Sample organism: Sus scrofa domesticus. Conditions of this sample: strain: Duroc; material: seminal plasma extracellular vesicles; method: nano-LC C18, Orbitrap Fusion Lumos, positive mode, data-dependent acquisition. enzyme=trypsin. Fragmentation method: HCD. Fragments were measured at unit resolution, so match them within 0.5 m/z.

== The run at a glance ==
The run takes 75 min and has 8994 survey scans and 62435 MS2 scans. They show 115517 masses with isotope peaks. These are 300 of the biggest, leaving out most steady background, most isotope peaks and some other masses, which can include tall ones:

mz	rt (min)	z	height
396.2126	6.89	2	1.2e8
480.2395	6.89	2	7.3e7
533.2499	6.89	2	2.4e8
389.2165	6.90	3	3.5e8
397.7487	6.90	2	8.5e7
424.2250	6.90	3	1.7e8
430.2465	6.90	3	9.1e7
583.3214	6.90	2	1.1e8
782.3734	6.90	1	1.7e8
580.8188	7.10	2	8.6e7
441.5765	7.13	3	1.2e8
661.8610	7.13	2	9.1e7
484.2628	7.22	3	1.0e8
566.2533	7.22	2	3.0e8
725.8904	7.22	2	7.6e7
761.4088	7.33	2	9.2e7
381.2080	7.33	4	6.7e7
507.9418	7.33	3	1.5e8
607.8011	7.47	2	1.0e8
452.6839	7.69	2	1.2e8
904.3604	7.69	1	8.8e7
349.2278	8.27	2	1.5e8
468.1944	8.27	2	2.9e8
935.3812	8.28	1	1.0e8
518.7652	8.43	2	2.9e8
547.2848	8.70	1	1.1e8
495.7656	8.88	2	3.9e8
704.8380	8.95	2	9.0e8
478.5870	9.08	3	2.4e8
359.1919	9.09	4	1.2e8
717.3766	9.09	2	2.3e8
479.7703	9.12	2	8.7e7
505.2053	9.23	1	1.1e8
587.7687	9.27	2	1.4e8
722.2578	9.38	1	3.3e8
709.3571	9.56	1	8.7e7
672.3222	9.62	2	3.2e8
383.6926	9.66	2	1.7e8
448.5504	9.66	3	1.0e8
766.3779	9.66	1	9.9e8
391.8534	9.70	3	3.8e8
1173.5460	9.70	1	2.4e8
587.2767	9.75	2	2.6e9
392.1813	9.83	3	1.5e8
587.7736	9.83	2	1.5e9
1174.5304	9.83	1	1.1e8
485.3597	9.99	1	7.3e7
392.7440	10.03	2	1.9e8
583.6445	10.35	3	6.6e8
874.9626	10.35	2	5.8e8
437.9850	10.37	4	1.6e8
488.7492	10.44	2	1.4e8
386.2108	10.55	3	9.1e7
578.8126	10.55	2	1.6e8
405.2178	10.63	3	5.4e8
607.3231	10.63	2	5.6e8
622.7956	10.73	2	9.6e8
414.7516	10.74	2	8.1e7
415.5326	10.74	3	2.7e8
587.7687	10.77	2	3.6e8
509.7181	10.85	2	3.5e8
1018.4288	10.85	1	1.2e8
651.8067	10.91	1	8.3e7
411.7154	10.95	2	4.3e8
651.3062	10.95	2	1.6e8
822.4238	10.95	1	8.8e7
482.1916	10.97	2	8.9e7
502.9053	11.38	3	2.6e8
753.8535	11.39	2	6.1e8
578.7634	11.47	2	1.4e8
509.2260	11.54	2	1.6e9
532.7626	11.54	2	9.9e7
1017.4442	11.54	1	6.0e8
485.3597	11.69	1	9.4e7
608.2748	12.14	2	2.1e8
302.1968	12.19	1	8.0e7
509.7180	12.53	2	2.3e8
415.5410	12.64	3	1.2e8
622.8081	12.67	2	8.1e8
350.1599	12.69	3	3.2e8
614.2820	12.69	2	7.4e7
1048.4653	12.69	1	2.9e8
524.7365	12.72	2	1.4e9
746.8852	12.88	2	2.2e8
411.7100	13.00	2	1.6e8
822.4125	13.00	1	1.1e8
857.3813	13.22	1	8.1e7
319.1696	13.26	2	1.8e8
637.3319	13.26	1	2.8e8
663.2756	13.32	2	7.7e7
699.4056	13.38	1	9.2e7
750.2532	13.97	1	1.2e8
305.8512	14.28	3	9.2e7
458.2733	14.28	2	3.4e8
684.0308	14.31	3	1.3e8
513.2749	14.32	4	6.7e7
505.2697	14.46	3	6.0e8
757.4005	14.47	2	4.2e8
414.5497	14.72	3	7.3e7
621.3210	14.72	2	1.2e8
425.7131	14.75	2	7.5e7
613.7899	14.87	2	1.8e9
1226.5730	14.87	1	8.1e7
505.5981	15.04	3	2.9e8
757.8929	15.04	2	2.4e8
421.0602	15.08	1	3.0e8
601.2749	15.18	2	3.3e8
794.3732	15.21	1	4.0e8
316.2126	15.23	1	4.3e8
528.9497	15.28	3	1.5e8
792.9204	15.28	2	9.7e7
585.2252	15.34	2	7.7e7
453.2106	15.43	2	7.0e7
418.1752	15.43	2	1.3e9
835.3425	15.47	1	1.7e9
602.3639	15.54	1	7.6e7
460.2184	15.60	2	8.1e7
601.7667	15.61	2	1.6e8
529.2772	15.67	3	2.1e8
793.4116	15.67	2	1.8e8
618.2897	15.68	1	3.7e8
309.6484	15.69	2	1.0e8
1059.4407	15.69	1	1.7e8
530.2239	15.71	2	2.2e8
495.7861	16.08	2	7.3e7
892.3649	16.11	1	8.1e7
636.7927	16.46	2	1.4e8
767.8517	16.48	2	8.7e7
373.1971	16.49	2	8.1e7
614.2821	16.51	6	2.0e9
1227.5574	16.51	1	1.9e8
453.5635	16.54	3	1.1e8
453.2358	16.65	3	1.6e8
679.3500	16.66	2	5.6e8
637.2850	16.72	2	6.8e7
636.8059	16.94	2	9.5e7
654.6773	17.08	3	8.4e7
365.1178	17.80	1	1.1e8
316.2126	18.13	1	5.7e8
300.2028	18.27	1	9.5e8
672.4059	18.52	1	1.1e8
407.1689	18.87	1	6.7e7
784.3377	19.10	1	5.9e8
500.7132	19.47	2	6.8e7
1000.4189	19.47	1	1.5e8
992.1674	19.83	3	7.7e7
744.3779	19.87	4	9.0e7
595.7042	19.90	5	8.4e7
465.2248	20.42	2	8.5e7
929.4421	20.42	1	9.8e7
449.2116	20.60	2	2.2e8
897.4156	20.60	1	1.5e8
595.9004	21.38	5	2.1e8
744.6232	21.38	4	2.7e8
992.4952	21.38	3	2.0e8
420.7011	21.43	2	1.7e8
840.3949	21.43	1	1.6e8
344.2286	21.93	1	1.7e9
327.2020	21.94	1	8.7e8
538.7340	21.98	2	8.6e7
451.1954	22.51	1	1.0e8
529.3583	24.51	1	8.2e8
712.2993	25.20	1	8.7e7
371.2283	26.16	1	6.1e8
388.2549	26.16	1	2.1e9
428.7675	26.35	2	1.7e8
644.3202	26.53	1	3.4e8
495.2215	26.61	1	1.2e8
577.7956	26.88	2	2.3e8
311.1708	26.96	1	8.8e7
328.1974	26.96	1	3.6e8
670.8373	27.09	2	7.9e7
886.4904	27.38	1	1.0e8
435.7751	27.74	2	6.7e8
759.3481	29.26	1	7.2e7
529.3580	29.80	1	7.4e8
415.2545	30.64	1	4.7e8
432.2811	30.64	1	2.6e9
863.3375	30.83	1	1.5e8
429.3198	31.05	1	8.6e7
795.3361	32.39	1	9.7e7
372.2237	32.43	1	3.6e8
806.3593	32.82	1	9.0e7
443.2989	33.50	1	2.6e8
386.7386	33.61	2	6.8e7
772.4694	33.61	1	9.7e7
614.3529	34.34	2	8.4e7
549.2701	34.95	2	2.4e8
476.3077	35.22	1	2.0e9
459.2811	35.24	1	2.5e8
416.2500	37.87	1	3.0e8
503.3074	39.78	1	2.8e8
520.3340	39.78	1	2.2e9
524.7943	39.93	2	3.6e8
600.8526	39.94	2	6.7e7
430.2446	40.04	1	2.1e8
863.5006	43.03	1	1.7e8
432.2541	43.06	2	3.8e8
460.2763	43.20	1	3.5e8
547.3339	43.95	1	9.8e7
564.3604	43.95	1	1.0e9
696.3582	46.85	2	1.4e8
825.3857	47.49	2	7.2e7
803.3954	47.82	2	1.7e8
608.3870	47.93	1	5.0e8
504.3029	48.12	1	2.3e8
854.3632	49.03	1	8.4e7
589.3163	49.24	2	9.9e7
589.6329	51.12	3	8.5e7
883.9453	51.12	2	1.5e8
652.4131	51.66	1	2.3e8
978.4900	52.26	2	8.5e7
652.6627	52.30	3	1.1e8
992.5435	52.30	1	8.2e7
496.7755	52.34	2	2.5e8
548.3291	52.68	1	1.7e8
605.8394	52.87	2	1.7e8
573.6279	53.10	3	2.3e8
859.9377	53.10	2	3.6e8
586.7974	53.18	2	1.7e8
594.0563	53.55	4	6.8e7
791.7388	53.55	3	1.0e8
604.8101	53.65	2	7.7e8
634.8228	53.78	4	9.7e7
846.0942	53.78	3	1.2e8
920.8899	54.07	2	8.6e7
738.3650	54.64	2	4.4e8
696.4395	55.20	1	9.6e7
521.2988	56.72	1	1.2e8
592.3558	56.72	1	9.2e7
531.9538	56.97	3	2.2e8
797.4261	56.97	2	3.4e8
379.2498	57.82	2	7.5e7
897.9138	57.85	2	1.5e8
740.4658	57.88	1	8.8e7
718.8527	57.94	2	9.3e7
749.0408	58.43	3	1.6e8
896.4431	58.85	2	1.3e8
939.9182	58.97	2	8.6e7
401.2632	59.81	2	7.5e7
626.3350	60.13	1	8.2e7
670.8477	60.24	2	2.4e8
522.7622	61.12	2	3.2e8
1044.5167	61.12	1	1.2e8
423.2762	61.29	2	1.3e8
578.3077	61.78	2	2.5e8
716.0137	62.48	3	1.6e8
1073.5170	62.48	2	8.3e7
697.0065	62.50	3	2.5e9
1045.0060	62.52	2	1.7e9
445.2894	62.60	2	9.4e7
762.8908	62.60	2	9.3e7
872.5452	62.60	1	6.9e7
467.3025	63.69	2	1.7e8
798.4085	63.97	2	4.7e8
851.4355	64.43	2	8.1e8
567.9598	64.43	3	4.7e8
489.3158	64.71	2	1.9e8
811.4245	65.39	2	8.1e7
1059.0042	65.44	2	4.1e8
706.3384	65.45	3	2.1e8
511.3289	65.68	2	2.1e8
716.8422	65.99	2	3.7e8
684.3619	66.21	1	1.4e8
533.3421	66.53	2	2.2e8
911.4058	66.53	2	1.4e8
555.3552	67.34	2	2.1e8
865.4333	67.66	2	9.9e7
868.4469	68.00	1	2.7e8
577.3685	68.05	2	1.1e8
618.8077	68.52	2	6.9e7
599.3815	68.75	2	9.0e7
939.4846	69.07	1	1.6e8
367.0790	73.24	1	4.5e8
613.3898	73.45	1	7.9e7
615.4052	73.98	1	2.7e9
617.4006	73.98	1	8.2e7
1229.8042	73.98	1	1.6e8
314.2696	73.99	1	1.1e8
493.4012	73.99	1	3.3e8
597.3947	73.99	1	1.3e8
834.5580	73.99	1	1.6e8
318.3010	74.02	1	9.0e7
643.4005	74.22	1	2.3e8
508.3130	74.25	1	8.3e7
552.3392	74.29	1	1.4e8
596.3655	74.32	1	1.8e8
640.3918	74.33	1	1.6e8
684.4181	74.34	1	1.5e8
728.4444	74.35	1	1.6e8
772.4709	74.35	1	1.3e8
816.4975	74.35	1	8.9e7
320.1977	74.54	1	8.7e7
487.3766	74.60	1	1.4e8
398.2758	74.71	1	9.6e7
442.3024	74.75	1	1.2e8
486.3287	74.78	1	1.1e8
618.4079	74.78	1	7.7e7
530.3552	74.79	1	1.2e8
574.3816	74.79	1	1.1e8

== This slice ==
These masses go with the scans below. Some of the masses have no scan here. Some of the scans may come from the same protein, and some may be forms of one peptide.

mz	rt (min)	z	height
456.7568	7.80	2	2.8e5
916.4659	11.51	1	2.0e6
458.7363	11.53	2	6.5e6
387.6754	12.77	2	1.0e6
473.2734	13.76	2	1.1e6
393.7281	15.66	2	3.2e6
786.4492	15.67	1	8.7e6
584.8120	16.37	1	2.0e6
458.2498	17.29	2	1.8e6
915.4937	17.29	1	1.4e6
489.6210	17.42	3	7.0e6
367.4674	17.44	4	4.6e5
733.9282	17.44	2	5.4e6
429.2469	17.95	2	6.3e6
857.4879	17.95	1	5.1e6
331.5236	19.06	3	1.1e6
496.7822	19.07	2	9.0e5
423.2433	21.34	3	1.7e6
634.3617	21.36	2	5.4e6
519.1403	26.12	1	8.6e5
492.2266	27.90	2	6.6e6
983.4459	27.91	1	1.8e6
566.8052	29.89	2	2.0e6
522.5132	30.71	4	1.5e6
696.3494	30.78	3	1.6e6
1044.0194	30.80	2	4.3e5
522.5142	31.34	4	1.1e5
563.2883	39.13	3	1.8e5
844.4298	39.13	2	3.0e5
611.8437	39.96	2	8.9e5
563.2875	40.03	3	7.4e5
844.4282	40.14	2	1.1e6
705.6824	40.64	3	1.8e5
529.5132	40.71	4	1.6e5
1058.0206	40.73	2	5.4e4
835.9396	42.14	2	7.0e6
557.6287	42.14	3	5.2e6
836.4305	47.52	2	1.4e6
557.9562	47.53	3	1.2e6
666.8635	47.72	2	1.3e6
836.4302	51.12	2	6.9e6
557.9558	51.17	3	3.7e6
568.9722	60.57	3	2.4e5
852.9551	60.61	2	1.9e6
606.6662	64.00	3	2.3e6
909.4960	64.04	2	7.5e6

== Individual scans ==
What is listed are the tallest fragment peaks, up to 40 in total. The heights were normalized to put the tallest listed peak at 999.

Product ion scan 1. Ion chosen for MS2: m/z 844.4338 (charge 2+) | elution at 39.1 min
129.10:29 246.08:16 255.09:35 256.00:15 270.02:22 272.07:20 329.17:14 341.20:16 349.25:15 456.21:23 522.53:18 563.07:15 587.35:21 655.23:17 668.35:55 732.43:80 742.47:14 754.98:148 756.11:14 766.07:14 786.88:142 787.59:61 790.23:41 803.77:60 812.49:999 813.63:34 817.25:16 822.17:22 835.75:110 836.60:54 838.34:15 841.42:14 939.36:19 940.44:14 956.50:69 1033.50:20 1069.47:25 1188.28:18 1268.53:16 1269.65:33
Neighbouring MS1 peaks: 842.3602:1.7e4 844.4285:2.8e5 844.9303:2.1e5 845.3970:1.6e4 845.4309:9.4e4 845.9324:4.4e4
Peptide: N(+0.98)GNVLREGDLVTM(+15.99)PR
Confidence: probable, 90%
Protein: Glutathione hydrolase 1 proenzyme (GGT1, P20735)
Annotation:
y2-NH3 255.09
b3-NH3 270.02
y6 732.43
y14++ 786.88
parent-H2O++ 835.75
b8 841.42
b9 956.50
b10 1069.47
b12 1269.65

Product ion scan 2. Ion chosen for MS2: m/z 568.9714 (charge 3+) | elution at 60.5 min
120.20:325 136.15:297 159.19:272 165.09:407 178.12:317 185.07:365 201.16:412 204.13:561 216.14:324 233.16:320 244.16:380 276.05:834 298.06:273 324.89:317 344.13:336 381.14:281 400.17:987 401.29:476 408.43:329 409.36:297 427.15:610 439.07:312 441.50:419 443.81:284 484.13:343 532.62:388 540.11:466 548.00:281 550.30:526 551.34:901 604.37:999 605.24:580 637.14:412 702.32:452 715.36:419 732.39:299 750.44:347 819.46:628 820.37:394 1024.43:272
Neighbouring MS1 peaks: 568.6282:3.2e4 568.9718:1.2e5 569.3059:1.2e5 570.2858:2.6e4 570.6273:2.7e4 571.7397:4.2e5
Peptide: FQPSIELASQGFPVGK
Confidence: probable, 90%
Protein: Glutathione hydrolase 1 proenzyme (GGT1, P20735)
Annotation:
immonium F 120.20
y2 204.13
b2 276.05
y4 400.17
b8++ 443.81
b10++ 551.34
y6 604.37
b6 702.32
y14++ 715.36
y7 732.39
y8 819.46
y8 isotope 820.37

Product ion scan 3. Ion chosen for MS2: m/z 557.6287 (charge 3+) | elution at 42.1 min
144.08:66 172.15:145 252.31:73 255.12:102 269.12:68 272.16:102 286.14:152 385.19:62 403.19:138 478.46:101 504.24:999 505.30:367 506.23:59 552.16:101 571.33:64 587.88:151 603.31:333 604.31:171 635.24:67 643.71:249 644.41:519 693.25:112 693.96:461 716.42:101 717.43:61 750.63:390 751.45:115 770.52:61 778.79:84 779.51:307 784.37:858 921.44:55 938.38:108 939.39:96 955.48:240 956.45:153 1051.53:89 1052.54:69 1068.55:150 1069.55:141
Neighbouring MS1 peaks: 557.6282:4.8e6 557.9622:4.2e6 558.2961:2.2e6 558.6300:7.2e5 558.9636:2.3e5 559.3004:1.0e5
Peptide: NGNVLREGDLVTMPR
Confidence: secure, 99%
Protein: Glutathione hydrolase 1 proenzyme (GGT1, P20735)
Annotation:
a2 144.08
b2 172.15
y2-NH3 255.12
b3-NH3 269.12
y2 272.16
b3 286.14
y3 403.19
b9++ 478.46
y4 504.24
y4 isotope 505.30
y5 603.31
y5 isotope 604.31
y11++ 643.71
y12++ 693.25
y6 716.42
y6 isotope 717.43
y13++ 750.63
y14++ 778.79
b9 955.48
b9 isotope 956.45
b10-NH3 1051.53
b10-NH3 isotope 1052.54
b10 1068.55

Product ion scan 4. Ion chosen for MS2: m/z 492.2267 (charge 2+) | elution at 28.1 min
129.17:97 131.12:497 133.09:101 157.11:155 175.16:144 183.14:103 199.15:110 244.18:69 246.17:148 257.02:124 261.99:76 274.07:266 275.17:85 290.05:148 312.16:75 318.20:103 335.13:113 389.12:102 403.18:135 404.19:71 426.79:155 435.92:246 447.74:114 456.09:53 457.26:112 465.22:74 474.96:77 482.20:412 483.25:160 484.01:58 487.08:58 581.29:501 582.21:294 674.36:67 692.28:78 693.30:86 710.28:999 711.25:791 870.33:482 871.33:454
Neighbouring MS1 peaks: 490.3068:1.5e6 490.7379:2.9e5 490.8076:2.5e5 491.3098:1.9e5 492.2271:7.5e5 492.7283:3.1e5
Peptide: LC(+57.02)EVFC(+57.02)R
Confidence: secure, 99%
Protein: Glutathione hydrolase 1 proenzyme (GGT1, P20735)
Annotation:
y1-H2O 157.11
y1 175.16
a2 246.17
b2 274.07
y2-NH3 318.20
y2 335.13
b3 403.18
y6-H2O++ 426.79
y6++ 435.92
y3-NH3 465.22
y3 482.20
y4 581.29
y5-H2O 692.28
y5-NH3 693.30
y5 710.28
y6 870.33

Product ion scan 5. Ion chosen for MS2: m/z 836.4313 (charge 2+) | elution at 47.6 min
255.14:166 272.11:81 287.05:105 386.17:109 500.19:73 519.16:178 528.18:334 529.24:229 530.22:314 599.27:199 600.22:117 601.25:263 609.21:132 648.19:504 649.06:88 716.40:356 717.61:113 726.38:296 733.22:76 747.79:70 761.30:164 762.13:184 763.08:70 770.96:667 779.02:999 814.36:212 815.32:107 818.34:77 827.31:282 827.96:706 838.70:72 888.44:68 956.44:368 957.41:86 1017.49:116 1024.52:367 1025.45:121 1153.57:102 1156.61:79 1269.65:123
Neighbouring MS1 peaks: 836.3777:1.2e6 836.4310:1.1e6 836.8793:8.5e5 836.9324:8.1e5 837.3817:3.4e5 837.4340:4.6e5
Compared with scan 3, this peptide measures about 0.98 Da heavier. Shared peaks include scan 3's y2, y6 and y14++.
Peptide: N(+0.98)GNVLREGDLVTMPR
Confidence: probable, 95%
Protein: Glutathione hydrolase 1 proenzyme (GGT1, P20735)
Annotation:
y2-NH3 255.14
y2 272.11
b3 287.05
b4 386.17
y9-H2O++ 500.19
y6 716.40
y14++ 779.02
y7-NH3 814.36
y7-NH3 isotope 815.32
parent-H2O++ 827.31
y8 888.44
b9 956.44
b9 isotope 957.41
y9 1017.49
y10-NH3 1156.61
b12 1269.65

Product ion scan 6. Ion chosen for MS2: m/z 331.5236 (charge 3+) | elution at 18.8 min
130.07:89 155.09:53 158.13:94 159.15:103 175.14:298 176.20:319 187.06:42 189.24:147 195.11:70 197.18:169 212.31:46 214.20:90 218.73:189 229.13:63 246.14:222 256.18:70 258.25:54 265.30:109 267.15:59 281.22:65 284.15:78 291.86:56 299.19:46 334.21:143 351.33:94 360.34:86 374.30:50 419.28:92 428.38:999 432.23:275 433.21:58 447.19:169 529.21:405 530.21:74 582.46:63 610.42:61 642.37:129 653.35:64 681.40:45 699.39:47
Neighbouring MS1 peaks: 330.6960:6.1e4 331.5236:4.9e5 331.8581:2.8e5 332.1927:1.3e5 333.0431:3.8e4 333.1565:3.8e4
Peptide: HGRLPWAR
Confidence: secure, 99%
Protein: Glutathione hydrolase 1 proenzyme (GGT1, P20735)
Annotation:
y1-NH3 158.13
immonium W 159.15
y1 175.14
b3++ 176.20
b2 195.11
y2-NH3 229.13
y2 246.14
y4++ 265.30
b5++ 281.22
b3-NH3 334.21
b3 351.33
b6++ 374.30
y7++ 428.38
y3 432.23
y3 isotope 433.21
y4 529.21
y4 isotope 530.21
y5 642.37

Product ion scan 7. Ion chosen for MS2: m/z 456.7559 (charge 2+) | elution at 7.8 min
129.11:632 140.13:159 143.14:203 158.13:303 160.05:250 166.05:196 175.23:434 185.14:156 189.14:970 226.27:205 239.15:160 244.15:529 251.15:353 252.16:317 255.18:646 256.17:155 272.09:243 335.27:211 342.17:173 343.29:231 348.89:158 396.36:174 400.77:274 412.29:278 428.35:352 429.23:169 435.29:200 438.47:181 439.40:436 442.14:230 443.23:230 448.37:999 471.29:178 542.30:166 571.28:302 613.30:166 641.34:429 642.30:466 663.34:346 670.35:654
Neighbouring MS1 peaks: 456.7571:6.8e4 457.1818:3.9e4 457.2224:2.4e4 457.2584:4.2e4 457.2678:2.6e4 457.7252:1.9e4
Peptide: NAREVAPR
Confidence: secure, 99%
Protein: Glutathione hydrolase 1 proenzyme (GGT1, P20735)
Annotation:
a2 158.13
y1 175.23
y2 272.09
b3 342.17
y3 343.29
y4 442.14
b4 471.29
y5 571.28
b6 641.34

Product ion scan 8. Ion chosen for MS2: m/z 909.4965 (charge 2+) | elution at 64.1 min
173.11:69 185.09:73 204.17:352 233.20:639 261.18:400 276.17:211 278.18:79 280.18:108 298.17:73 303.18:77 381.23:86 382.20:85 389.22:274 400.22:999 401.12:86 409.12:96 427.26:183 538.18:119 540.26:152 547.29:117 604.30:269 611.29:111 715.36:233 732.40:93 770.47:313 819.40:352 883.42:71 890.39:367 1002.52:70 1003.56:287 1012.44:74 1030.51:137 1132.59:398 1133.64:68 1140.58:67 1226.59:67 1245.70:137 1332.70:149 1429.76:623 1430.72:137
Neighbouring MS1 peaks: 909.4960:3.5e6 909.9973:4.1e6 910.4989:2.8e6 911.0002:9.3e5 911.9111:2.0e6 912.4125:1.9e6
Relative to scan 2, this peptide measures about 113.09 Da heavier. Recurring here: that scan's y2, y4, y6, y7 and y8. Shifted by that mass: that scan's b2 to 389.22 (b3 here).
Peptide: LFQPSIELASQGFPVGK
Confidence: secure, 99%
Protein: Glutathione hydrolase 1 proenzyme (GGT1, P20735)
Annotation:
y2 204.17
a2 233.20
b2 261.18
y3 303.18
b3 389.22
y4 400.22
y4 isotope 401.12
y5 547.29
y6 604.30
y7-NH3 or y14++ 715.36
y7 732.40
y15-H2O++ 770.47
y8 819.40
y9 890.39
y10 1003.56
y11 1132.59
y11 isotope 1133.64
y12 1245.70
y13 1332.70
y14 1429.76
y14 isotope 1430.72

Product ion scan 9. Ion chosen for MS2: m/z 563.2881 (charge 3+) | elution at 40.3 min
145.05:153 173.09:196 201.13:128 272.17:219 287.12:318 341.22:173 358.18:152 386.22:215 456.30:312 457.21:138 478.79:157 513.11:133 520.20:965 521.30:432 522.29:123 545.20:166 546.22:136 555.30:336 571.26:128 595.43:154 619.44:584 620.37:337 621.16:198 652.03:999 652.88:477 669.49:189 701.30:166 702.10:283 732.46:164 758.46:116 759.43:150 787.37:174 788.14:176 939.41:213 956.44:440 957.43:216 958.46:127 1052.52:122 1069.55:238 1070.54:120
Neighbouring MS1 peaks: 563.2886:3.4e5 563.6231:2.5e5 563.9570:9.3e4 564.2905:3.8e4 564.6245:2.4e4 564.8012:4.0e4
Same neutral mass as scan 1, at another charge. Recurring here: that scan's b9, b10, y6 and y14++.
Peptide: N(+0.98)GNVLREGDLVTM(+15.99)PR
Confidence: probable, 95%
Protein: Glutathione hydrolase 1 proenzyme (GGT1, P20735)
Annotation:
a2 145.05
b2 173.09
y2 272.17
b3 287.12
a4 358.18
b4 386.22
b9++ 478.79
y4 520.20
y4 isotope 521.30
y10++ 595.43
y5 619.44
y11++ 652.03
y12++ 701.30
y6 732.46
y13++ 758.46
y14++ 787.37
b9-NH3 939.41
b9 956.44
b9 isotope 957.43
b10-NH3 1052.52
b10 1069.55
b10 isotope 1070.54

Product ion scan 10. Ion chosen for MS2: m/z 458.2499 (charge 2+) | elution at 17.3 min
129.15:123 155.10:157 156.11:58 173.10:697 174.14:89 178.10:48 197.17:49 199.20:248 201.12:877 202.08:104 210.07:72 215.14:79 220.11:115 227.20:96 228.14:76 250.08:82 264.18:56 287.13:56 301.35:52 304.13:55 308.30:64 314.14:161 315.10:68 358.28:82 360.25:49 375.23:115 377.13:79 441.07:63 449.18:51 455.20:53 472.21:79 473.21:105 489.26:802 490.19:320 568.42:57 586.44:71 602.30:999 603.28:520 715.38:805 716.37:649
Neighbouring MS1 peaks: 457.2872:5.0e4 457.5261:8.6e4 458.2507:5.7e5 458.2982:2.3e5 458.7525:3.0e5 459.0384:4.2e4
Peptide: AEIINARE
Confidence: secure, 99%
Protein: Glutathione hydrolase 1 proenzyme (GGT1, P20735)
Annotation:
a2 173.10
b2 201.12
y2-NH3 287.13
y2 304.13
b3 314.14
y6++ 358.28
y3 375.23
y4-NH3 472.21
y4 489.26
y4 isotope 490.19
y5 602.30
y5 isotope 603.28
y6 715.38

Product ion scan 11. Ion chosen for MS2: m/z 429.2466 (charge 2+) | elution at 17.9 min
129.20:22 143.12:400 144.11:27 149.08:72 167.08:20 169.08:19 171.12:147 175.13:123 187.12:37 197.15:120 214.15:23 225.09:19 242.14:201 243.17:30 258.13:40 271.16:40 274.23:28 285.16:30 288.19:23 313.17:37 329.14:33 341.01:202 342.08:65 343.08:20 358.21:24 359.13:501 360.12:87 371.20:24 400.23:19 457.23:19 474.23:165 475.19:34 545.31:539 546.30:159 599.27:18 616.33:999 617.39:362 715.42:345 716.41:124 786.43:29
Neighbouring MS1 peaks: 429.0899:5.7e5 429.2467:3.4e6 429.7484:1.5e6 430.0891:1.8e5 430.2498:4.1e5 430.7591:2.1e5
Peptide: AAVAADALR
Confidence: secure, 99%
Protein: Glutathione hydrolase 1 proenzyme (GGT1, P20735)
Annotation:
b2 143.12
y1 175.13
a3 214.15
b3 242.14
y2-NH3 271.16
a4 285.16
y2 288.19
b4 313.17
y7++ 358.21
y3 359.13
y3 isotope 360.12
y4-NH3 457.23
y4 474.23
y4 isotope 475.19
y5 545.31
y5 isotope 546.30
y6-NH3 599.27
y6 616.33
y6 isotope 617.39
y7 715.42
y7 isotope 716.41
y8 786.43

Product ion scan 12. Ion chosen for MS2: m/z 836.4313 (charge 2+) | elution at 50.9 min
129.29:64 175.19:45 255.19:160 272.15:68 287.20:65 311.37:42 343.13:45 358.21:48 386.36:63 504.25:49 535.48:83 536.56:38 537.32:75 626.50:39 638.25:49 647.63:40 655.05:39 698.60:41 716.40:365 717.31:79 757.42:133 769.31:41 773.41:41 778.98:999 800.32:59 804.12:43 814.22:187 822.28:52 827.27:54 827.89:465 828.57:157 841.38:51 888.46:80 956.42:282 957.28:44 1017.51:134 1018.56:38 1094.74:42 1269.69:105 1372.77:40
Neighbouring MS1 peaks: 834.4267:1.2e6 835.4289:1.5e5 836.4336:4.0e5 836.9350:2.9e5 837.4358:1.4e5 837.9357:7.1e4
Same precursor as scan 5, but 3 min later. Recurring here: that scan's b3, b9, y2, y6, y8, y9 and y14++.
Peptide: N(+0.98)GNVLREGDLVTMPR
Confidence: secure, 99%
Protein: Glutathione hydrolase 1 proenzyme (GGT1, P20735)
Annotation:
y1 175.19
y2-NH3 255.19
y2 272.15
b3 287.20
a4 358.21
y4 504.25
b10++ 535.48
b6-NH3 638.25
y6 716.40
y6 isotope 717.31
y14++ 778.98
parent-H2O++ 827.89
b8 841.38
y8 888.46
b9 956.42
b9 isotope 957.28
y9 1017.51
y9 isotope 1018.56
b12 or y11-NH3 1269.69
a13 1372.77

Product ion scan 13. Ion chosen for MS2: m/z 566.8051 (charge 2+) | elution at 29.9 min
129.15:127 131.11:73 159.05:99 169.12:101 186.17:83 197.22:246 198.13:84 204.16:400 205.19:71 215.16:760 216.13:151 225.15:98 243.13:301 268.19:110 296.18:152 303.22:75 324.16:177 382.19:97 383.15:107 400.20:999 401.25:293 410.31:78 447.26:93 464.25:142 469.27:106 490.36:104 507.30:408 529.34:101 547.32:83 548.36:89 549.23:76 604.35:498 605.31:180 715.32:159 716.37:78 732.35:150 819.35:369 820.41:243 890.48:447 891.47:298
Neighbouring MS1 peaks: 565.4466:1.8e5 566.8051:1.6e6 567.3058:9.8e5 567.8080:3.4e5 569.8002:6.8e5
Against scan 2, the neutral mass is about 572.30 Da lighter. Shared peaks include that scan's y2, y4, y6, y7 and y8.
Peptide: ELASQGFPVGK
Confidence: secure, 99%
Protein: Glutathione hydrolase 1 proenzyme (GGT1, P20735)
Annotation:
y1-H2O 129.15
y2-H2O 186.17
y2 204.16
a2 215.16
b2-H2O 225.15
b2 243.13
b3-H2O 296.18
y3 303.22
y4-H2O 382.19
b4-H2O 383.15
y4 400.20
b4 401.25
y8++ 410.31
b5 529.34
y5 547.32
y6 604.35
y6 isotope 605.31
b7-H2O 715.32
y7 732.35
y8 819.35
y8 isotope 820.41
y9 890.48
y9 isotope 891.47

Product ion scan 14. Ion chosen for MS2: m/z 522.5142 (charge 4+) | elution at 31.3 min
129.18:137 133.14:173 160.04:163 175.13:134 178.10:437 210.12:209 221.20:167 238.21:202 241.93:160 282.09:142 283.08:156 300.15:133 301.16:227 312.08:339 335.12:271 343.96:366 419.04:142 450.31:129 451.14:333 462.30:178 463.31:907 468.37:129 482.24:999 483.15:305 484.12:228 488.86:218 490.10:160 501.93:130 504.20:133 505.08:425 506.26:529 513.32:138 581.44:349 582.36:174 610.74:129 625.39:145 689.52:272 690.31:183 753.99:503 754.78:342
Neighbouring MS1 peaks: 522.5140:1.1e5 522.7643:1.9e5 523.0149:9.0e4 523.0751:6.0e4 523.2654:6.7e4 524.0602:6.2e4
Compared with scan 4, the neutral mass is about 1103.59 Da heavier. Recurring here: that scan's y1, y2, y3 and y4.
Peptide: SQDAIKRHPALC(+57.02)EVFC(+57.02)R
Confidence: probable, 90%
Protein: Glutathione hydrolase 1 proenzyme (GGT1, P20735)
Annotation:
y1 175.13
y2 335.12
y3 482.24
y3 isotope 483.15
y4 581.44
y4 isotope 582.36
b6-H2O 625.39
b12++ 689.52
b13++ 753.99

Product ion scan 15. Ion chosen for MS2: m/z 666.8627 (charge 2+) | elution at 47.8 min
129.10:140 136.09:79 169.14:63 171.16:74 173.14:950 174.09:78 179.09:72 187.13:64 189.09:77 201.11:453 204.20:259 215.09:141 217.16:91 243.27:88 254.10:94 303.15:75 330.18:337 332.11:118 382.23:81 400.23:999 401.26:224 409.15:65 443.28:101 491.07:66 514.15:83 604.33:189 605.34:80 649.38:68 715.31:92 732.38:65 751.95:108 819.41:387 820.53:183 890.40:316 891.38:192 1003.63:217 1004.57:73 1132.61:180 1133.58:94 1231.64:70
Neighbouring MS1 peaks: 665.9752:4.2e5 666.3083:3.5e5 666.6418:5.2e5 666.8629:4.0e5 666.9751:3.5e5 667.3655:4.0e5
Relative to scan 13, the neutral mass is about 200.12 Da heavier. Recurring here: that scan's y2, y3, y4, y6, y7, y8 and y9. Moved by the same mass: that scan's b2 to 443.28 (b4 here).
Peptide: SIELASQGFPVGK
Confidence: secure, 99%
Protein: Glutathione hydrolase 1 proenzyme (GGT1, P20735)
Annotation:
y1-H2O 129.10
a2 173.14
y2-NH3 187.13
b2 201.11
y2 204.20
y3 303.15
b3 330.18
y4-H2O 382.23
y4 400.23
y4 isotope 401.26
b4 443.28
b5 514.15
y6 604.33
y6 isotope 605.34
y7-NH3 715.31
y7 732.38
y8 819.41
y8 isotope 820.53
y9 890.40
y9 isotope 891.38
y10 1003.63
y10 isotope 1004.57
y11 1132.61
y11 isotope 1133.58

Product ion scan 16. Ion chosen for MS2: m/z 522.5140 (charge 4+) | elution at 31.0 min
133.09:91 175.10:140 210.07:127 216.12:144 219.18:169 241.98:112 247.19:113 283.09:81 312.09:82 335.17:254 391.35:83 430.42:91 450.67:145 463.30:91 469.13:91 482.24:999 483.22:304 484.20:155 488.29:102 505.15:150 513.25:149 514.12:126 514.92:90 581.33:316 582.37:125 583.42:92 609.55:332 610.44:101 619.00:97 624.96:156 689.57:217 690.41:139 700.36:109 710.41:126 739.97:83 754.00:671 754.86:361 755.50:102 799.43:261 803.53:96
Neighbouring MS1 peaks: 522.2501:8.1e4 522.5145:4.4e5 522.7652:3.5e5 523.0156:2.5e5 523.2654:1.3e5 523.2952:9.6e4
The same precursor as scan 14 and at about the same time. The peaks in common include scan 14's b12++, b13++, y1, y2, y3 and y4.
Peptide: SQDAIKRHPALC(+57.02)EVFC(+57.02)R
Confidence: secure, 99%
Protein: Glutathione hydrolase 1 proenzyme (GGT1, P20735)
Annotation:
y1 175.10
b2 216.12
y2 335.17
y3 482.24
y3 isotope 483.22
y4 581.33
y4 isotope 582.37
b11++ 609.55
y15+++ 624.96
b12++ 689.57
y5 710.41
b13++ 754.00
b7 799.43
b14++ 803.53

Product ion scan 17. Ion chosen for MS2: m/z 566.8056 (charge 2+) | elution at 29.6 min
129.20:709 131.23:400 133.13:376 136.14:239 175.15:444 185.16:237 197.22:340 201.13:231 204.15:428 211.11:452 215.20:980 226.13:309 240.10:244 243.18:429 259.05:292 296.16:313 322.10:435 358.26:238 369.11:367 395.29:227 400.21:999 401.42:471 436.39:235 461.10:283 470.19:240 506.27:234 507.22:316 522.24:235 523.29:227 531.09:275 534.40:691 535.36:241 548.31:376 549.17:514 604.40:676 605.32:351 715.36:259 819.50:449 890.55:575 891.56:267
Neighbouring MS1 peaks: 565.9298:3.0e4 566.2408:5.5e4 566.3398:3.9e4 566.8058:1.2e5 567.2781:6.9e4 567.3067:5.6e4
The same precursor as scan 13 and at about the same time. Recurring here: that scan's b2, y2, y4, y6, y8 and y9.
Peptide: ELASQGFPVGK
Confidence: secure, 99%
Protein: Glutathione hydrolase 1 proenzyme (GGT1, P20735)
Annotation:
y1-H2O 129.20
y2 204.15
a2 215.20
b2 243.18
b3-H2O 296.16
y4 400.21
y6 604.40
y6 isotope 605.32
b7-H2O 715.36
y8 819.50
y9 890.55
y9 isotope 891.56

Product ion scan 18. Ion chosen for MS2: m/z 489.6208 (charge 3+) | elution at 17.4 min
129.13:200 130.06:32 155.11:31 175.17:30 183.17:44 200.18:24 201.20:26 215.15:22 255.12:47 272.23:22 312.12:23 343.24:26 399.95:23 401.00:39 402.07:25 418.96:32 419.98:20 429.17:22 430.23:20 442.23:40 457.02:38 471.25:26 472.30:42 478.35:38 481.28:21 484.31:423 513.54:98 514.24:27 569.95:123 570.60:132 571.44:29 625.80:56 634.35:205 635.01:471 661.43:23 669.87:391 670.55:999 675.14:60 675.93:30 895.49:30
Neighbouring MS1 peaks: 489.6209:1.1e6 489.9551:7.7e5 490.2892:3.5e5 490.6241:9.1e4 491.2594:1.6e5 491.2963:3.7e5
Against scan 7, this peptide measures about 554.34 Da heavier. Shared peaks include scan 7's y1, y2 and y3.
Peptide: KAEIINAREVAPR
Confidence: secure, 99%
Protein: Glutathione hydrolase 1 proenzyme (GGT1, P20735)
Annotation:
y1 175.17
b2-NH3 183.17
b2 200.18
y2 272.23
b3-NH3 312.12
y3 343.24
y7++ 399.95
y8++ 457.02
y9++ or b9++ 513.54
y10++ 569.95
y11++ 634.35
y12++ 669.87

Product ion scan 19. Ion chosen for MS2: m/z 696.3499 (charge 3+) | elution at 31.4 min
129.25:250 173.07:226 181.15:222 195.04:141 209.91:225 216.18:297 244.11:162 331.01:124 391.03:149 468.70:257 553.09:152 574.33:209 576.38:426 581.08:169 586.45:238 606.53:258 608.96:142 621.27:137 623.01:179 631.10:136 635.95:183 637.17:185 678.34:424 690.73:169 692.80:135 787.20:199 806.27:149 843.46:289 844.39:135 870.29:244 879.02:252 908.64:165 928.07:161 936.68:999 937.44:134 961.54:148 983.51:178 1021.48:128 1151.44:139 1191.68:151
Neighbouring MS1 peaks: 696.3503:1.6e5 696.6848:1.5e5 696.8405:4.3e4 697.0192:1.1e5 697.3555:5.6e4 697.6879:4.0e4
Peptide: SQDAIKRHPALC(+57.02)EVFC(+57.02)R
Confidence: secure, 99%
Protein: Glutathione hydrolase 1 proenzyme (GGT1, P20735)
Annotation:
b2 216.18
b3 331.01
b8++ 468.70
b10++ 553.09
y9++ 576.38
y14+++ 586.45
y10-H2O++ 635.95
parent-H2O+++ 690.73
y12++ 787.20
y13++ 843.46
y6 870.29
y14++ 879.02
y15++ or b8 936.68
y7 983.51
y9 1151.44

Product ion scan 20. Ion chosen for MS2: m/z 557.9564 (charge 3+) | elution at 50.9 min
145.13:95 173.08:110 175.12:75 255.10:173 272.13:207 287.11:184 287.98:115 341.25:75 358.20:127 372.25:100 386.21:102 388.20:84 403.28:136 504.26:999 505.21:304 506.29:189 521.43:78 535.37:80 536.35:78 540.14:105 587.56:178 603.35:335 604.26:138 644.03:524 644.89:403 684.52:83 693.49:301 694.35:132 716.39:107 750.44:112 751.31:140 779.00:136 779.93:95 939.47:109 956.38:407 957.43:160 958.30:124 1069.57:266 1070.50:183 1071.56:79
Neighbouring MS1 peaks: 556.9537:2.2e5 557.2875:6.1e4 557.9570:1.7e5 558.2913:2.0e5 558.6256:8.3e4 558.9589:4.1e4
The same neutral mass as scan 5, in a different charge state, but 3 min later. The peaks in common include scan 5's b3, b4, b9, y2, y6 and y14++.
Peptide: N(+0.98)GNVLREGDLVTMPR
Confidence: secure, 98%
Protein: Glutathione hydrolase 1 proenzyme (GGT1, P20735)
Annotation:
a2 145.13
b2 173.08
y1 175.12
y2-NH3 255.10
y2 272.13
b3 287.11
a4 358.20
b4 386.21
y3 403.28
y4 504.26
y4 isotope 505.21
b10++ 535.37
y10++ 587.56
y5 603.35
y5 isotope 604.26
y11++ 644.03
y12-H2O++ 684.52
y12++ 693.49
y6 716.39
y13++ 750.44
y14++ 779.00
b9-NH3 939.47
b9 956.38
b9 isotope 957.43
b10 1069.57
b10 isotope 1070.50

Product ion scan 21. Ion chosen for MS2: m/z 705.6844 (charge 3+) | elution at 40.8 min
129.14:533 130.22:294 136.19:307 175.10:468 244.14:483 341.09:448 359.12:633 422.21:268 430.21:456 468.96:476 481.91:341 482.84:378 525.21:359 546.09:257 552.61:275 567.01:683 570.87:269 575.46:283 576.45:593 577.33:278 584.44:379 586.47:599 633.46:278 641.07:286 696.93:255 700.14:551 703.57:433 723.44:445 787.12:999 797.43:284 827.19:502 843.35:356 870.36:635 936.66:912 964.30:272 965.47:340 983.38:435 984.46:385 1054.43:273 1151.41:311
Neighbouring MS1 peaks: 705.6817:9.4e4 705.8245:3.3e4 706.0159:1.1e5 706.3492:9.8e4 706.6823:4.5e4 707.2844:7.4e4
Relative to scan 19, the neutral mass is about 28.00 Da heavier. The peaks in common include that scan's y6, y7, y9, y9++, y12++, y13++ and y14+++. Moved by the same mass, divided by the ion's charge: that scan's b2 to 244.14, b3 to 359.12, b8++ to 482.84, b10++ to 567.01.
Peptide: (+27.99)-SQDAIKRHPALC(+57.02)EVFC(+57.02)R
Confidence: probable, 85%
Also possible: S(+27.99)QDAIKRHPALC(+57.02)EVFC(+57.02)R - outside chance, 5%
Protein: Glutathione hydrolase 1 proenzyme (GGT1, P20735)
Annotation, assuming the first:
y1 175.10
b2 244.14
b3-H2O 341.09
b3 359.12
b4 430.21
b8++ 482.84
y12+++ or b5-H2O 525.21
b10++ 567.01
y9++ 576.45
y14+++ 586.47
b12++ 703.57
y12++ 787.12
y13++ 843.35
y6 870.36
y15++ 936.66
b8 964.30
y7 983.38
y8 1054.43
y9 1151.41

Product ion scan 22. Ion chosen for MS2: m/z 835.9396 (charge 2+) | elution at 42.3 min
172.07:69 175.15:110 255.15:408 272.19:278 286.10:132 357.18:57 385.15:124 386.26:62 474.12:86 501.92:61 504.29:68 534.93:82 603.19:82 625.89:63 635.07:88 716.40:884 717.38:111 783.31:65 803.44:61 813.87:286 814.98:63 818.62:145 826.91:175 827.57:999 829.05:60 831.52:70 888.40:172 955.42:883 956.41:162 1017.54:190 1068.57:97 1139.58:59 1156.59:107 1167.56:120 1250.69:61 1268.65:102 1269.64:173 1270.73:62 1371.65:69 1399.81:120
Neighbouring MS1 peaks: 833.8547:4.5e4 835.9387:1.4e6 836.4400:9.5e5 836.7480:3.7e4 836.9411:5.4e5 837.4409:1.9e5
The same neutral mass as scan 3, at another charge and at about the same time. The peaks in common include that scan's b2, b3, b9, b10, y2, y4, y5 and y6.
Peptide: NGNVLREGDLVTMPR
Confidence: secure, 99%
Protein: Glutathione hydrolase 1 proenzyme (GGT1, P20735)
Annotation:
b2 172.07
y1 175.15
y2-NH3 255.15
y2 272.19
b3 286.10
a4 357.18
b4 385.15
y4 504.29
b10++ 534.93
y5 603.19
b12-H2O++ 625.89
y11-H2O++ or b12++ 635.07
y6 716.40
y6 isotope 717.38
b7 783.31
parent-H2O++ 826.91
y7 831.52
y8 888.40
b9 955.42
b9 isotope 956.41
y9 1017.54
b10 1068.57
a11 1139.58
y10-NH3 1156.59
b11 1167.56
b12-H2O 1250.69
b12 1268.65
y11-NH3 1269.64
y11-NH3 isotope 1270.73
a13 1371.65
b13 1399.81

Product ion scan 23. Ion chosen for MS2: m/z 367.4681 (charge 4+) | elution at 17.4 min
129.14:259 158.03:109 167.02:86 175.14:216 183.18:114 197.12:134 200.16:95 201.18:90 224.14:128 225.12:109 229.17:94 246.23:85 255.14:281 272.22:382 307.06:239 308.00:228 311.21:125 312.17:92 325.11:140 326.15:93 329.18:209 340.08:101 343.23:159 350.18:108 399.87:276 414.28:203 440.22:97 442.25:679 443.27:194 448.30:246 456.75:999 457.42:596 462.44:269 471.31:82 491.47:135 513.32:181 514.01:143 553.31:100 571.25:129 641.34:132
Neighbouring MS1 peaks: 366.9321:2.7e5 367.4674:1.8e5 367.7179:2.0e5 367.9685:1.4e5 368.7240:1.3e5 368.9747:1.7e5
Same neutral mass as scan 18, at another charge and at about the same time. The peaks in common include that scan's b2, y1, y2, y3, y7++ and y8++.
Peptide: KAEIINAREVAPR
Confidence: secure, 99%
Protein: Glutathione hydrolase 1 proenzyme (GGT1, P20735)
Annotation:
y1 175.14
b2 200.16
y2-NH3 255.14
y2 272.22
b3-H2O 311.21
b3 329.18
y3 343.23
y7++ 399.87
a4 414.28
y4 or b4 442.25
y8++ 456.75
y9++ or b9++ 513.32
y5-H2O 553.31
y5 571.25

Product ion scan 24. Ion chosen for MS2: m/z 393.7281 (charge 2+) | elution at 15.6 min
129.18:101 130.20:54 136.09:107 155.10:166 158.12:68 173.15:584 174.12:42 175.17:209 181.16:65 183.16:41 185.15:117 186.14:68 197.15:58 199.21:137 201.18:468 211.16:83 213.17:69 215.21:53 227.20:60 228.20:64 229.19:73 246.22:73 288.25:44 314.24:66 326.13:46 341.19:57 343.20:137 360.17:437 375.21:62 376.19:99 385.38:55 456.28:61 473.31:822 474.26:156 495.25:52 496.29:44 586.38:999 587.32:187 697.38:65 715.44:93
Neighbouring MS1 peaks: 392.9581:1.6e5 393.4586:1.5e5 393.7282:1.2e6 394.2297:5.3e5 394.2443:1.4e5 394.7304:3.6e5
Against scan 10, this peptide measures about 129.04 Da lighter. Recurring here: scan 10's b2 and b3. Moved by the same mass: that scan's y2 to 175.17 (y1 here), y3 to 246.22 (y2 here), y4 to 360.17 (y3 here), y5 to 473.31 (y4 here), y6 to 586.38 (y5 here).
Peptide: AEIINAR
Confidence: secure, 99%
Protein: Glutathione hydrolase 1 proenzyme (GGT1, P20735)
Annotation:
y1-NH3 158.12
a2 173.15
y1 175.17
b2-H2O 183.16
b2 201.18
y2-H2O 228.20
y2-NH3 229.19
y2 246.22
b3 314.24
y3-NH3 343.20
y3 360.17
y4-NH3 456.28
y4 473.31
y4 isotope 474.26
y5 586.38
y5 isotope 587.32
y6-H2O 697.38
y6 715.44

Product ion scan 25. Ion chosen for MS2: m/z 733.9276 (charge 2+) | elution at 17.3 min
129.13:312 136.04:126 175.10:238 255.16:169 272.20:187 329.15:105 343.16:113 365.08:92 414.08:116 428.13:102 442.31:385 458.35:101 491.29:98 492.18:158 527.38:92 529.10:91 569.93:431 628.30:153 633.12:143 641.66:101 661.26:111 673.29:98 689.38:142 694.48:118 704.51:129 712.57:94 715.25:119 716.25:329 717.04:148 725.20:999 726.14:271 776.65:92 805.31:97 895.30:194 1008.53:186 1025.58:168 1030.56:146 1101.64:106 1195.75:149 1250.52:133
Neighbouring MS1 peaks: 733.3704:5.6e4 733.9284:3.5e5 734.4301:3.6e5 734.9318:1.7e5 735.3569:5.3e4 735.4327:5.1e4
Same neutral mass as scan 18, at another charge and at about the same time. The peaks in common include scan 18's y1, y2, y3 and y10++.
Peptide: KAEIINAREVAPR
Confidence: secure, 99%
Protein: Glutathione hydrolase 1 proenzyme (GGT1, P20735)
Annotation:
y1 175.10
y2-NH3 255.16
y2 272.20
b3 329.15
y3 343.16
y4 or b4 442.31
a5 527.38
y10++ 569.93
parent-H2O++ 725.20
b9-NH3 1008.53
y9 or b9 1025.58
b11 1195.75

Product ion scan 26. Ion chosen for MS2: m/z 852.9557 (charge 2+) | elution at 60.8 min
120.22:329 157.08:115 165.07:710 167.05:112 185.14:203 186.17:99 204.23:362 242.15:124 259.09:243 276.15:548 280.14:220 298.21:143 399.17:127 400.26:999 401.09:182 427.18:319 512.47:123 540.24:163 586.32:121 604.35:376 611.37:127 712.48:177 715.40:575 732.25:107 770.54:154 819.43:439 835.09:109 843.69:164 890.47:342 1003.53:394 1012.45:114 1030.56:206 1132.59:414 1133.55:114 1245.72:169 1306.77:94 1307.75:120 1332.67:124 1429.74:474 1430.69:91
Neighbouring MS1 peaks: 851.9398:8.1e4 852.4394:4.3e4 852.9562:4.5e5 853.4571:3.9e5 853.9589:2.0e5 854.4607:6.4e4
The same neutral mass as scan 2, in a different charge state and at about the same time. The peaks in common include that scan's b2, y2, y4, y6, y7 and y8.
Peptide: FQPSIELASQGFPVGK
Confidence: secure, 99%
Protein: Glutathione hydrolase 1 proenzyme (GGT1, P20735)
Annotation:
y2 204.23
b2-NH3 259.09
b2 276.15
y4 400.26
y4 isotope 401.09
y6-H2O 586.32
y6 604.35
y14++ or y7-NH3 715.40
y7 732.25
y15-H2O++ 770.54
y8 819.43
y9 890.47
y10 1003.53
y11 1132.59
y11 isotope 1133.55
y12 1245.72
y13 1332.67
y14 1429.74
y14 isotope 1430.69

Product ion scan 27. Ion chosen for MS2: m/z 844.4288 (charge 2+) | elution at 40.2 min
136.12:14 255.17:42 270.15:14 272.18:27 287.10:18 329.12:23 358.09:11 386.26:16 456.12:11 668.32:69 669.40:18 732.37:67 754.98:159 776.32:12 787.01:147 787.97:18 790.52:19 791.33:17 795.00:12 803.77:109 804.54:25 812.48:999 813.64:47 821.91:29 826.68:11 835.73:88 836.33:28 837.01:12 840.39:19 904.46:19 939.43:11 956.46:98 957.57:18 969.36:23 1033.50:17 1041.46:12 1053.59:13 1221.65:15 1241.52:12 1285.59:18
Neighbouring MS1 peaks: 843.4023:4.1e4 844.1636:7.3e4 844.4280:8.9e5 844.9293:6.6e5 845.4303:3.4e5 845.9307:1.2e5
Same neutral mass as scan 9, at another charge and at about the same time. Shared peaks include that scan's b9, y2, y6 and y14++.
Peptide: N(+0.98)GNVLREGDLVTM(+15.99)PR
Confidence: secure, 98%
Protein: Glutathione hydrolase 1 proenzyme (GGT1, P20735)
Annotation:
y2-NH3 255.17
y2 272.18
y6 732.37
y14++ 787.01
parent-H2O++ 835.73
b9 956.46
b9 isotope 957.57

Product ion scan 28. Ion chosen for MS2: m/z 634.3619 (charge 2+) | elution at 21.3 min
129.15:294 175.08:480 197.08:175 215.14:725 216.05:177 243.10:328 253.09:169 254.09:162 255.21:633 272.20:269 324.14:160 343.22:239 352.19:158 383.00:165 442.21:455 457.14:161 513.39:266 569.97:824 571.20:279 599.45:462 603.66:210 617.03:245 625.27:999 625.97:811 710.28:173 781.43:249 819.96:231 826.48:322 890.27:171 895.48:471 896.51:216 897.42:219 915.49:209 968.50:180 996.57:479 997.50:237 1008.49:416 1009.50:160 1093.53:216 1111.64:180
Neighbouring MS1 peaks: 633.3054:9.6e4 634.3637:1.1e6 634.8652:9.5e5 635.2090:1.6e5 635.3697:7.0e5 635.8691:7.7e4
Relative to scan 18, this peptide measures about 199.13 Da lighter. Recurring here: scan 18's y1, y2, y3 and y10++.
Peptide: EIINAREVAPR
Confidence: secure, 99%
Protein: Glutathione hydrolase 1 proenzyme (GGT1, P20735)
Annotation:
y1 175.08
a2 215.14
b2 243.10
y2 272.20
y3 343.22
y4 442.21
y9++ 513.39
y10++ 569.97
parent-H2O++ 625.27
y6-NH3 710.28
y7-NH3 781.43
b7 826.48
y8-NH3 895.48
y8-NH3 isotope 896.51
a9 968.50
b9 996.57
b9 isotope 997.50
y9-NH3 1008.49
y9-NH3 isotope 1009.50
b10 1093.53

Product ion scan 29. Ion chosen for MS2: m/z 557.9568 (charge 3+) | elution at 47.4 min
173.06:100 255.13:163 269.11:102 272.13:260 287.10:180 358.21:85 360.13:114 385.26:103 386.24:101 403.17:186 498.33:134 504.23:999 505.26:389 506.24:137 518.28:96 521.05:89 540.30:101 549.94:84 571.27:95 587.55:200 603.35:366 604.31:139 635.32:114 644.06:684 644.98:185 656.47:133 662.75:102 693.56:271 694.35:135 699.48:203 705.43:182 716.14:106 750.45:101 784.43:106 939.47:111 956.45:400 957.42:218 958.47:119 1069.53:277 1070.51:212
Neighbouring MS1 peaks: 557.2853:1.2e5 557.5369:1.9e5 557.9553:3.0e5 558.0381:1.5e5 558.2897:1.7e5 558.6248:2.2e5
The same neutral mass as scan 5, at another charge and at about the same time. Shared peaks include scan 5's b3, b9 and y2.
Peptide: N(+0.98)GNVLREGDLVTMPR
Confidence: probable, 95%
Protein: Glutathione hydrolase 1 proenzyme (GGT1, P20735)
Annotation:
b2 173.06
y2-NH3 255.13
b3-H2O 269.11
y2 272.13
b3 287.10
a4 358.21
y3 403.17
y4 504.23
y4 isotope 505.26
y10++ 587.55
y5 603.35
y5 isotope 604.31
y11++ 644.06
y12++ 693.56
y6-NH3 699.48
y13++ 750.45
b7 784.43
b9-NH3 939.47
b9 956.45
b9 isotope 957.42
b10 1069.53
b10 isotope 1070.51

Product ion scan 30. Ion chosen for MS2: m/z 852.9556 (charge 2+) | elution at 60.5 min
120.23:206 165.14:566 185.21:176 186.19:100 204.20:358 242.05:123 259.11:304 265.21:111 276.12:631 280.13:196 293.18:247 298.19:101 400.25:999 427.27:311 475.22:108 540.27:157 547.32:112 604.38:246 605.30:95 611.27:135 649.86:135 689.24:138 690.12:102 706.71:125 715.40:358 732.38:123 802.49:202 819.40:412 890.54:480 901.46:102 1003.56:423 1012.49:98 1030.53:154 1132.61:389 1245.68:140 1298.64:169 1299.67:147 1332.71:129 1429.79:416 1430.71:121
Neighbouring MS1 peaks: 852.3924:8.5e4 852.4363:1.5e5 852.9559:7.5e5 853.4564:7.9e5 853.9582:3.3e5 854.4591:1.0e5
Same precursor as scan 26 and at about the same time. Shared peaks include that scan's y7, y8, y9, y10, y11, y12, y13 and y14.
Peptide: FQPSIELASQGFPVGK
Confidence: secure, 99%
Protein: Glutathione hydrolase 1 proenzyme (GGT1, P20735)
Annotation:
y2 204.20
b2-NH3 259.11
b2 276.12
y4 400.25
y5 547.32
y6 604.38
y6 isotope 605.30
y14++ or y7-NH3 715.40
y7 732.38
y8-NH3 802.49
y8 819.40
y9 890.54
y10 1003.56
y11 1132.61
y12 1245.68
y13 1332.71
y14 1429.79
y14 isotope 1430.71

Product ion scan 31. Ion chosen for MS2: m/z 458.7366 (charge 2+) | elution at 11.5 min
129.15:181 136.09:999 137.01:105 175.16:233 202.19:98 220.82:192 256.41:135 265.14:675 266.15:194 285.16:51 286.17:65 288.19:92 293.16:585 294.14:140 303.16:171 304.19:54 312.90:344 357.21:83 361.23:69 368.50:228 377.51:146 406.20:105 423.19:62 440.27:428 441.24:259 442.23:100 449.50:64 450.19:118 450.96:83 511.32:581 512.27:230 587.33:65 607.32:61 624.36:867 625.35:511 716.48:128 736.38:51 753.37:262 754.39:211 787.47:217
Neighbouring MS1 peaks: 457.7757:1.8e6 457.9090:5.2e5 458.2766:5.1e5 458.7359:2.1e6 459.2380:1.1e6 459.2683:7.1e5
Peptide: YELAHQR
Confidence: secure, 99%
Protein: Glutathione hydrolase 1 proenzyme (GGT1, P20735)
Annotation:
y1 175.16
y4++ 256.41
a2 265.14
y2-H2O 285.16
y2-NH3 286.17
b2 293.16
y2 303.16
y5++ 312.90
y6++ 377.51
b3 406.20
y3-NH3 423.19
y3 440.27
y4 511.32
y4 isotope 512.27
y5-NH3 607.32
y5 624.36
y6-NH3 736.38
y6 753.37

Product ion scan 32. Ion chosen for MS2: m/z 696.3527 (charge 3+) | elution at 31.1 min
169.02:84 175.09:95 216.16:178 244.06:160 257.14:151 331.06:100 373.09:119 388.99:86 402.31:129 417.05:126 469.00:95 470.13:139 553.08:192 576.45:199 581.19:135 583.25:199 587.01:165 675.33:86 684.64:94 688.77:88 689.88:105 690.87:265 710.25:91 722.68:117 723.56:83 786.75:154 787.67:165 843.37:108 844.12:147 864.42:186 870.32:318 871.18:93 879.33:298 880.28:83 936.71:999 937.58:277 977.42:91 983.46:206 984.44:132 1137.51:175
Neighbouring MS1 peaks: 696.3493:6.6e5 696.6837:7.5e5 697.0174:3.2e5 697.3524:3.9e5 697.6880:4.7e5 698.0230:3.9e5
The same precursor as scan 19 and at about the same time. Shared peaks include that scan's b8++, b10++, y6, y7, y9++, y12++, y13++ and y14++.
Peptide: SQDAIKRHPALC(+57.02)EVFC(+57.02)R
Confidence: secure, 99%
Protein: Glutathione hydrolase 1 proenzyme (GGT1, P20735)
Annotation:
y1 175.09
b2 216.16
b3 331.06
b4 402.31
b8++ 469.00
b10++ 553.08
y9++ 576.45
y4 581.19
y5 710.25
y12++ 786.75
y13++ 843.37
y6 870.32
y6 isotope 871.18
y14++ 879.33
y15++ 936.71
y7 983.46
y7 isotope 984.44

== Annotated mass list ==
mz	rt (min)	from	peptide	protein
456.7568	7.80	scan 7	NAREVAPR	GGT1
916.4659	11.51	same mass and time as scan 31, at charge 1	YELAHQR	GGT1
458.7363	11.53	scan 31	YELAHQR	GGT1
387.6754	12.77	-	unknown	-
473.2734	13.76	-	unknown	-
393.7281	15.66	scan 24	AEIINAR	GGT1
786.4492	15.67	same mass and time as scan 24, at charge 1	AEIINAR	GGT1
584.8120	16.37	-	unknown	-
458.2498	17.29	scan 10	AEIINARE	GGT1
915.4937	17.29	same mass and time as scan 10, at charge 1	AEIINARE	GGT1
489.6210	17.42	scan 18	KAEIINAREVAPR	GGT1
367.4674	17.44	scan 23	KAEIINAREVAPR	GGT1
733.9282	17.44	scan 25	KAEIINAREVAPR	GGT1
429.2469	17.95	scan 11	AAVAADALR	GGT1
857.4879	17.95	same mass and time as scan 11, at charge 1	AAVAADALR	GGT1
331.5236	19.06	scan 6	HGRLPWAR	GGT1
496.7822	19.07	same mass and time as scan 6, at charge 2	HGRLPWAR	GGT1
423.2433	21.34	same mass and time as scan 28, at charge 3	EIINAREVAPR	GGT1
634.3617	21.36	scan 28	EIINAREVAPR	GGT1
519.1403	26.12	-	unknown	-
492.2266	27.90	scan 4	LC(+57.02)EVFC(+57.02)R	GGT1
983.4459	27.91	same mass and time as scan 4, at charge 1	LC(+57.02)EVFC(+57.02)R	GGT1
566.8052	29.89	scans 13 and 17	ELASQGFPVGK	GGT1
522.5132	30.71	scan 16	SQDAIKRHPALC(+57.02)EVFC(+57.02)R	GGT1
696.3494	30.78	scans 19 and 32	SQDAIKRHPALC(+57.02)EVFC(+57.02)R	GGT1
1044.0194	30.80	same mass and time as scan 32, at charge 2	SQDAIKRHPALC(+57.02)EVFC(+57.02)R	GGT1
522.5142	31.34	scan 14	SQDAIKRHPALC(+57.02)EVFC(+57.02)R	GGT1
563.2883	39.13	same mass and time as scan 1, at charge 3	N(+0.98)GNVLREGDLVTM(+15.99)PR	GGT1
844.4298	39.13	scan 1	N(+0.98)GNVLREGDLVTM(+15.99)PR	GGT1
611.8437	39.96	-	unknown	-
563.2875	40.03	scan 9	N(+0.98)GNVLREGDLVTM(+15.99)PR	GGT1
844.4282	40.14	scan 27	N(+0.98)GNVLREGDLVTM(+15.99)PR	GGT1
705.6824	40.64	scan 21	(+27.99)-SQDAIKRHPALC(+57.02)EVFC(+57.02)R (site uncertain)	GGT1
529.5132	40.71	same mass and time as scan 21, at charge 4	(+27.99)-SQDAIKRHPALC(+57.02)EVFC(+57.02)R (site uncertain)	GGT1
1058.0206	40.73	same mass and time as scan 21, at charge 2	(+27.99)-SQDAIKRHPALC(+57.02)EVFC(+57.02)R (site uncertain)	GGT1
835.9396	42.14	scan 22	NGNVLREGDLVTMPR	GGT1
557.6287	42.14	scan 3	NGNVLREGDLVTMPR	GGT1
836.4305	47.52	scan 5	N(+0.98)GNVLREGDLVTMPR	GGT1
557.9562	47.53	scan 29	N(+0.98)GNVLREGDLVTMPR	GGT1
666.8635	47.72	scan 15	SIELASQGFPVGK	GGT1
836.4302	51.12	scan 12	N(+0.98)GNVLREGDLVTMPR	GGT1
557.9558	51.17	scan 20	N(+0.98)GNVLREGDLVTMPR	GGT1
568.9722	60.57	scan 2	FQPSIELASQGFPVGK	GGT1
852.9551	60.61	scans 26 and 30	FQPSIELASQGFPVGK	GGT1
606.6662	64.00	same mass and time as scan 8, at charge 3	LFQPSIELASQGFPVGK	GGT1
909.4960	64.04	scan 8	LFQPSIELASQGFPVGK	GGT1

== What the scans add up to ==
- Scans 1, 2, 3, 4, 5, 6, 7, 8, 9, 10, 11, 12, 13, 14, 15, 16, 17, 18, 19, 20, 21, 22, 23, 24, 25, 26, 27, 28, 29, 30, 31 and 32: 15 peptides of Glutathione hydrolase 1 proenzyme (GGT1, P20735). These scans cover residues 40-48, 99-111, 140-171 and 180-211 of its 568 residues.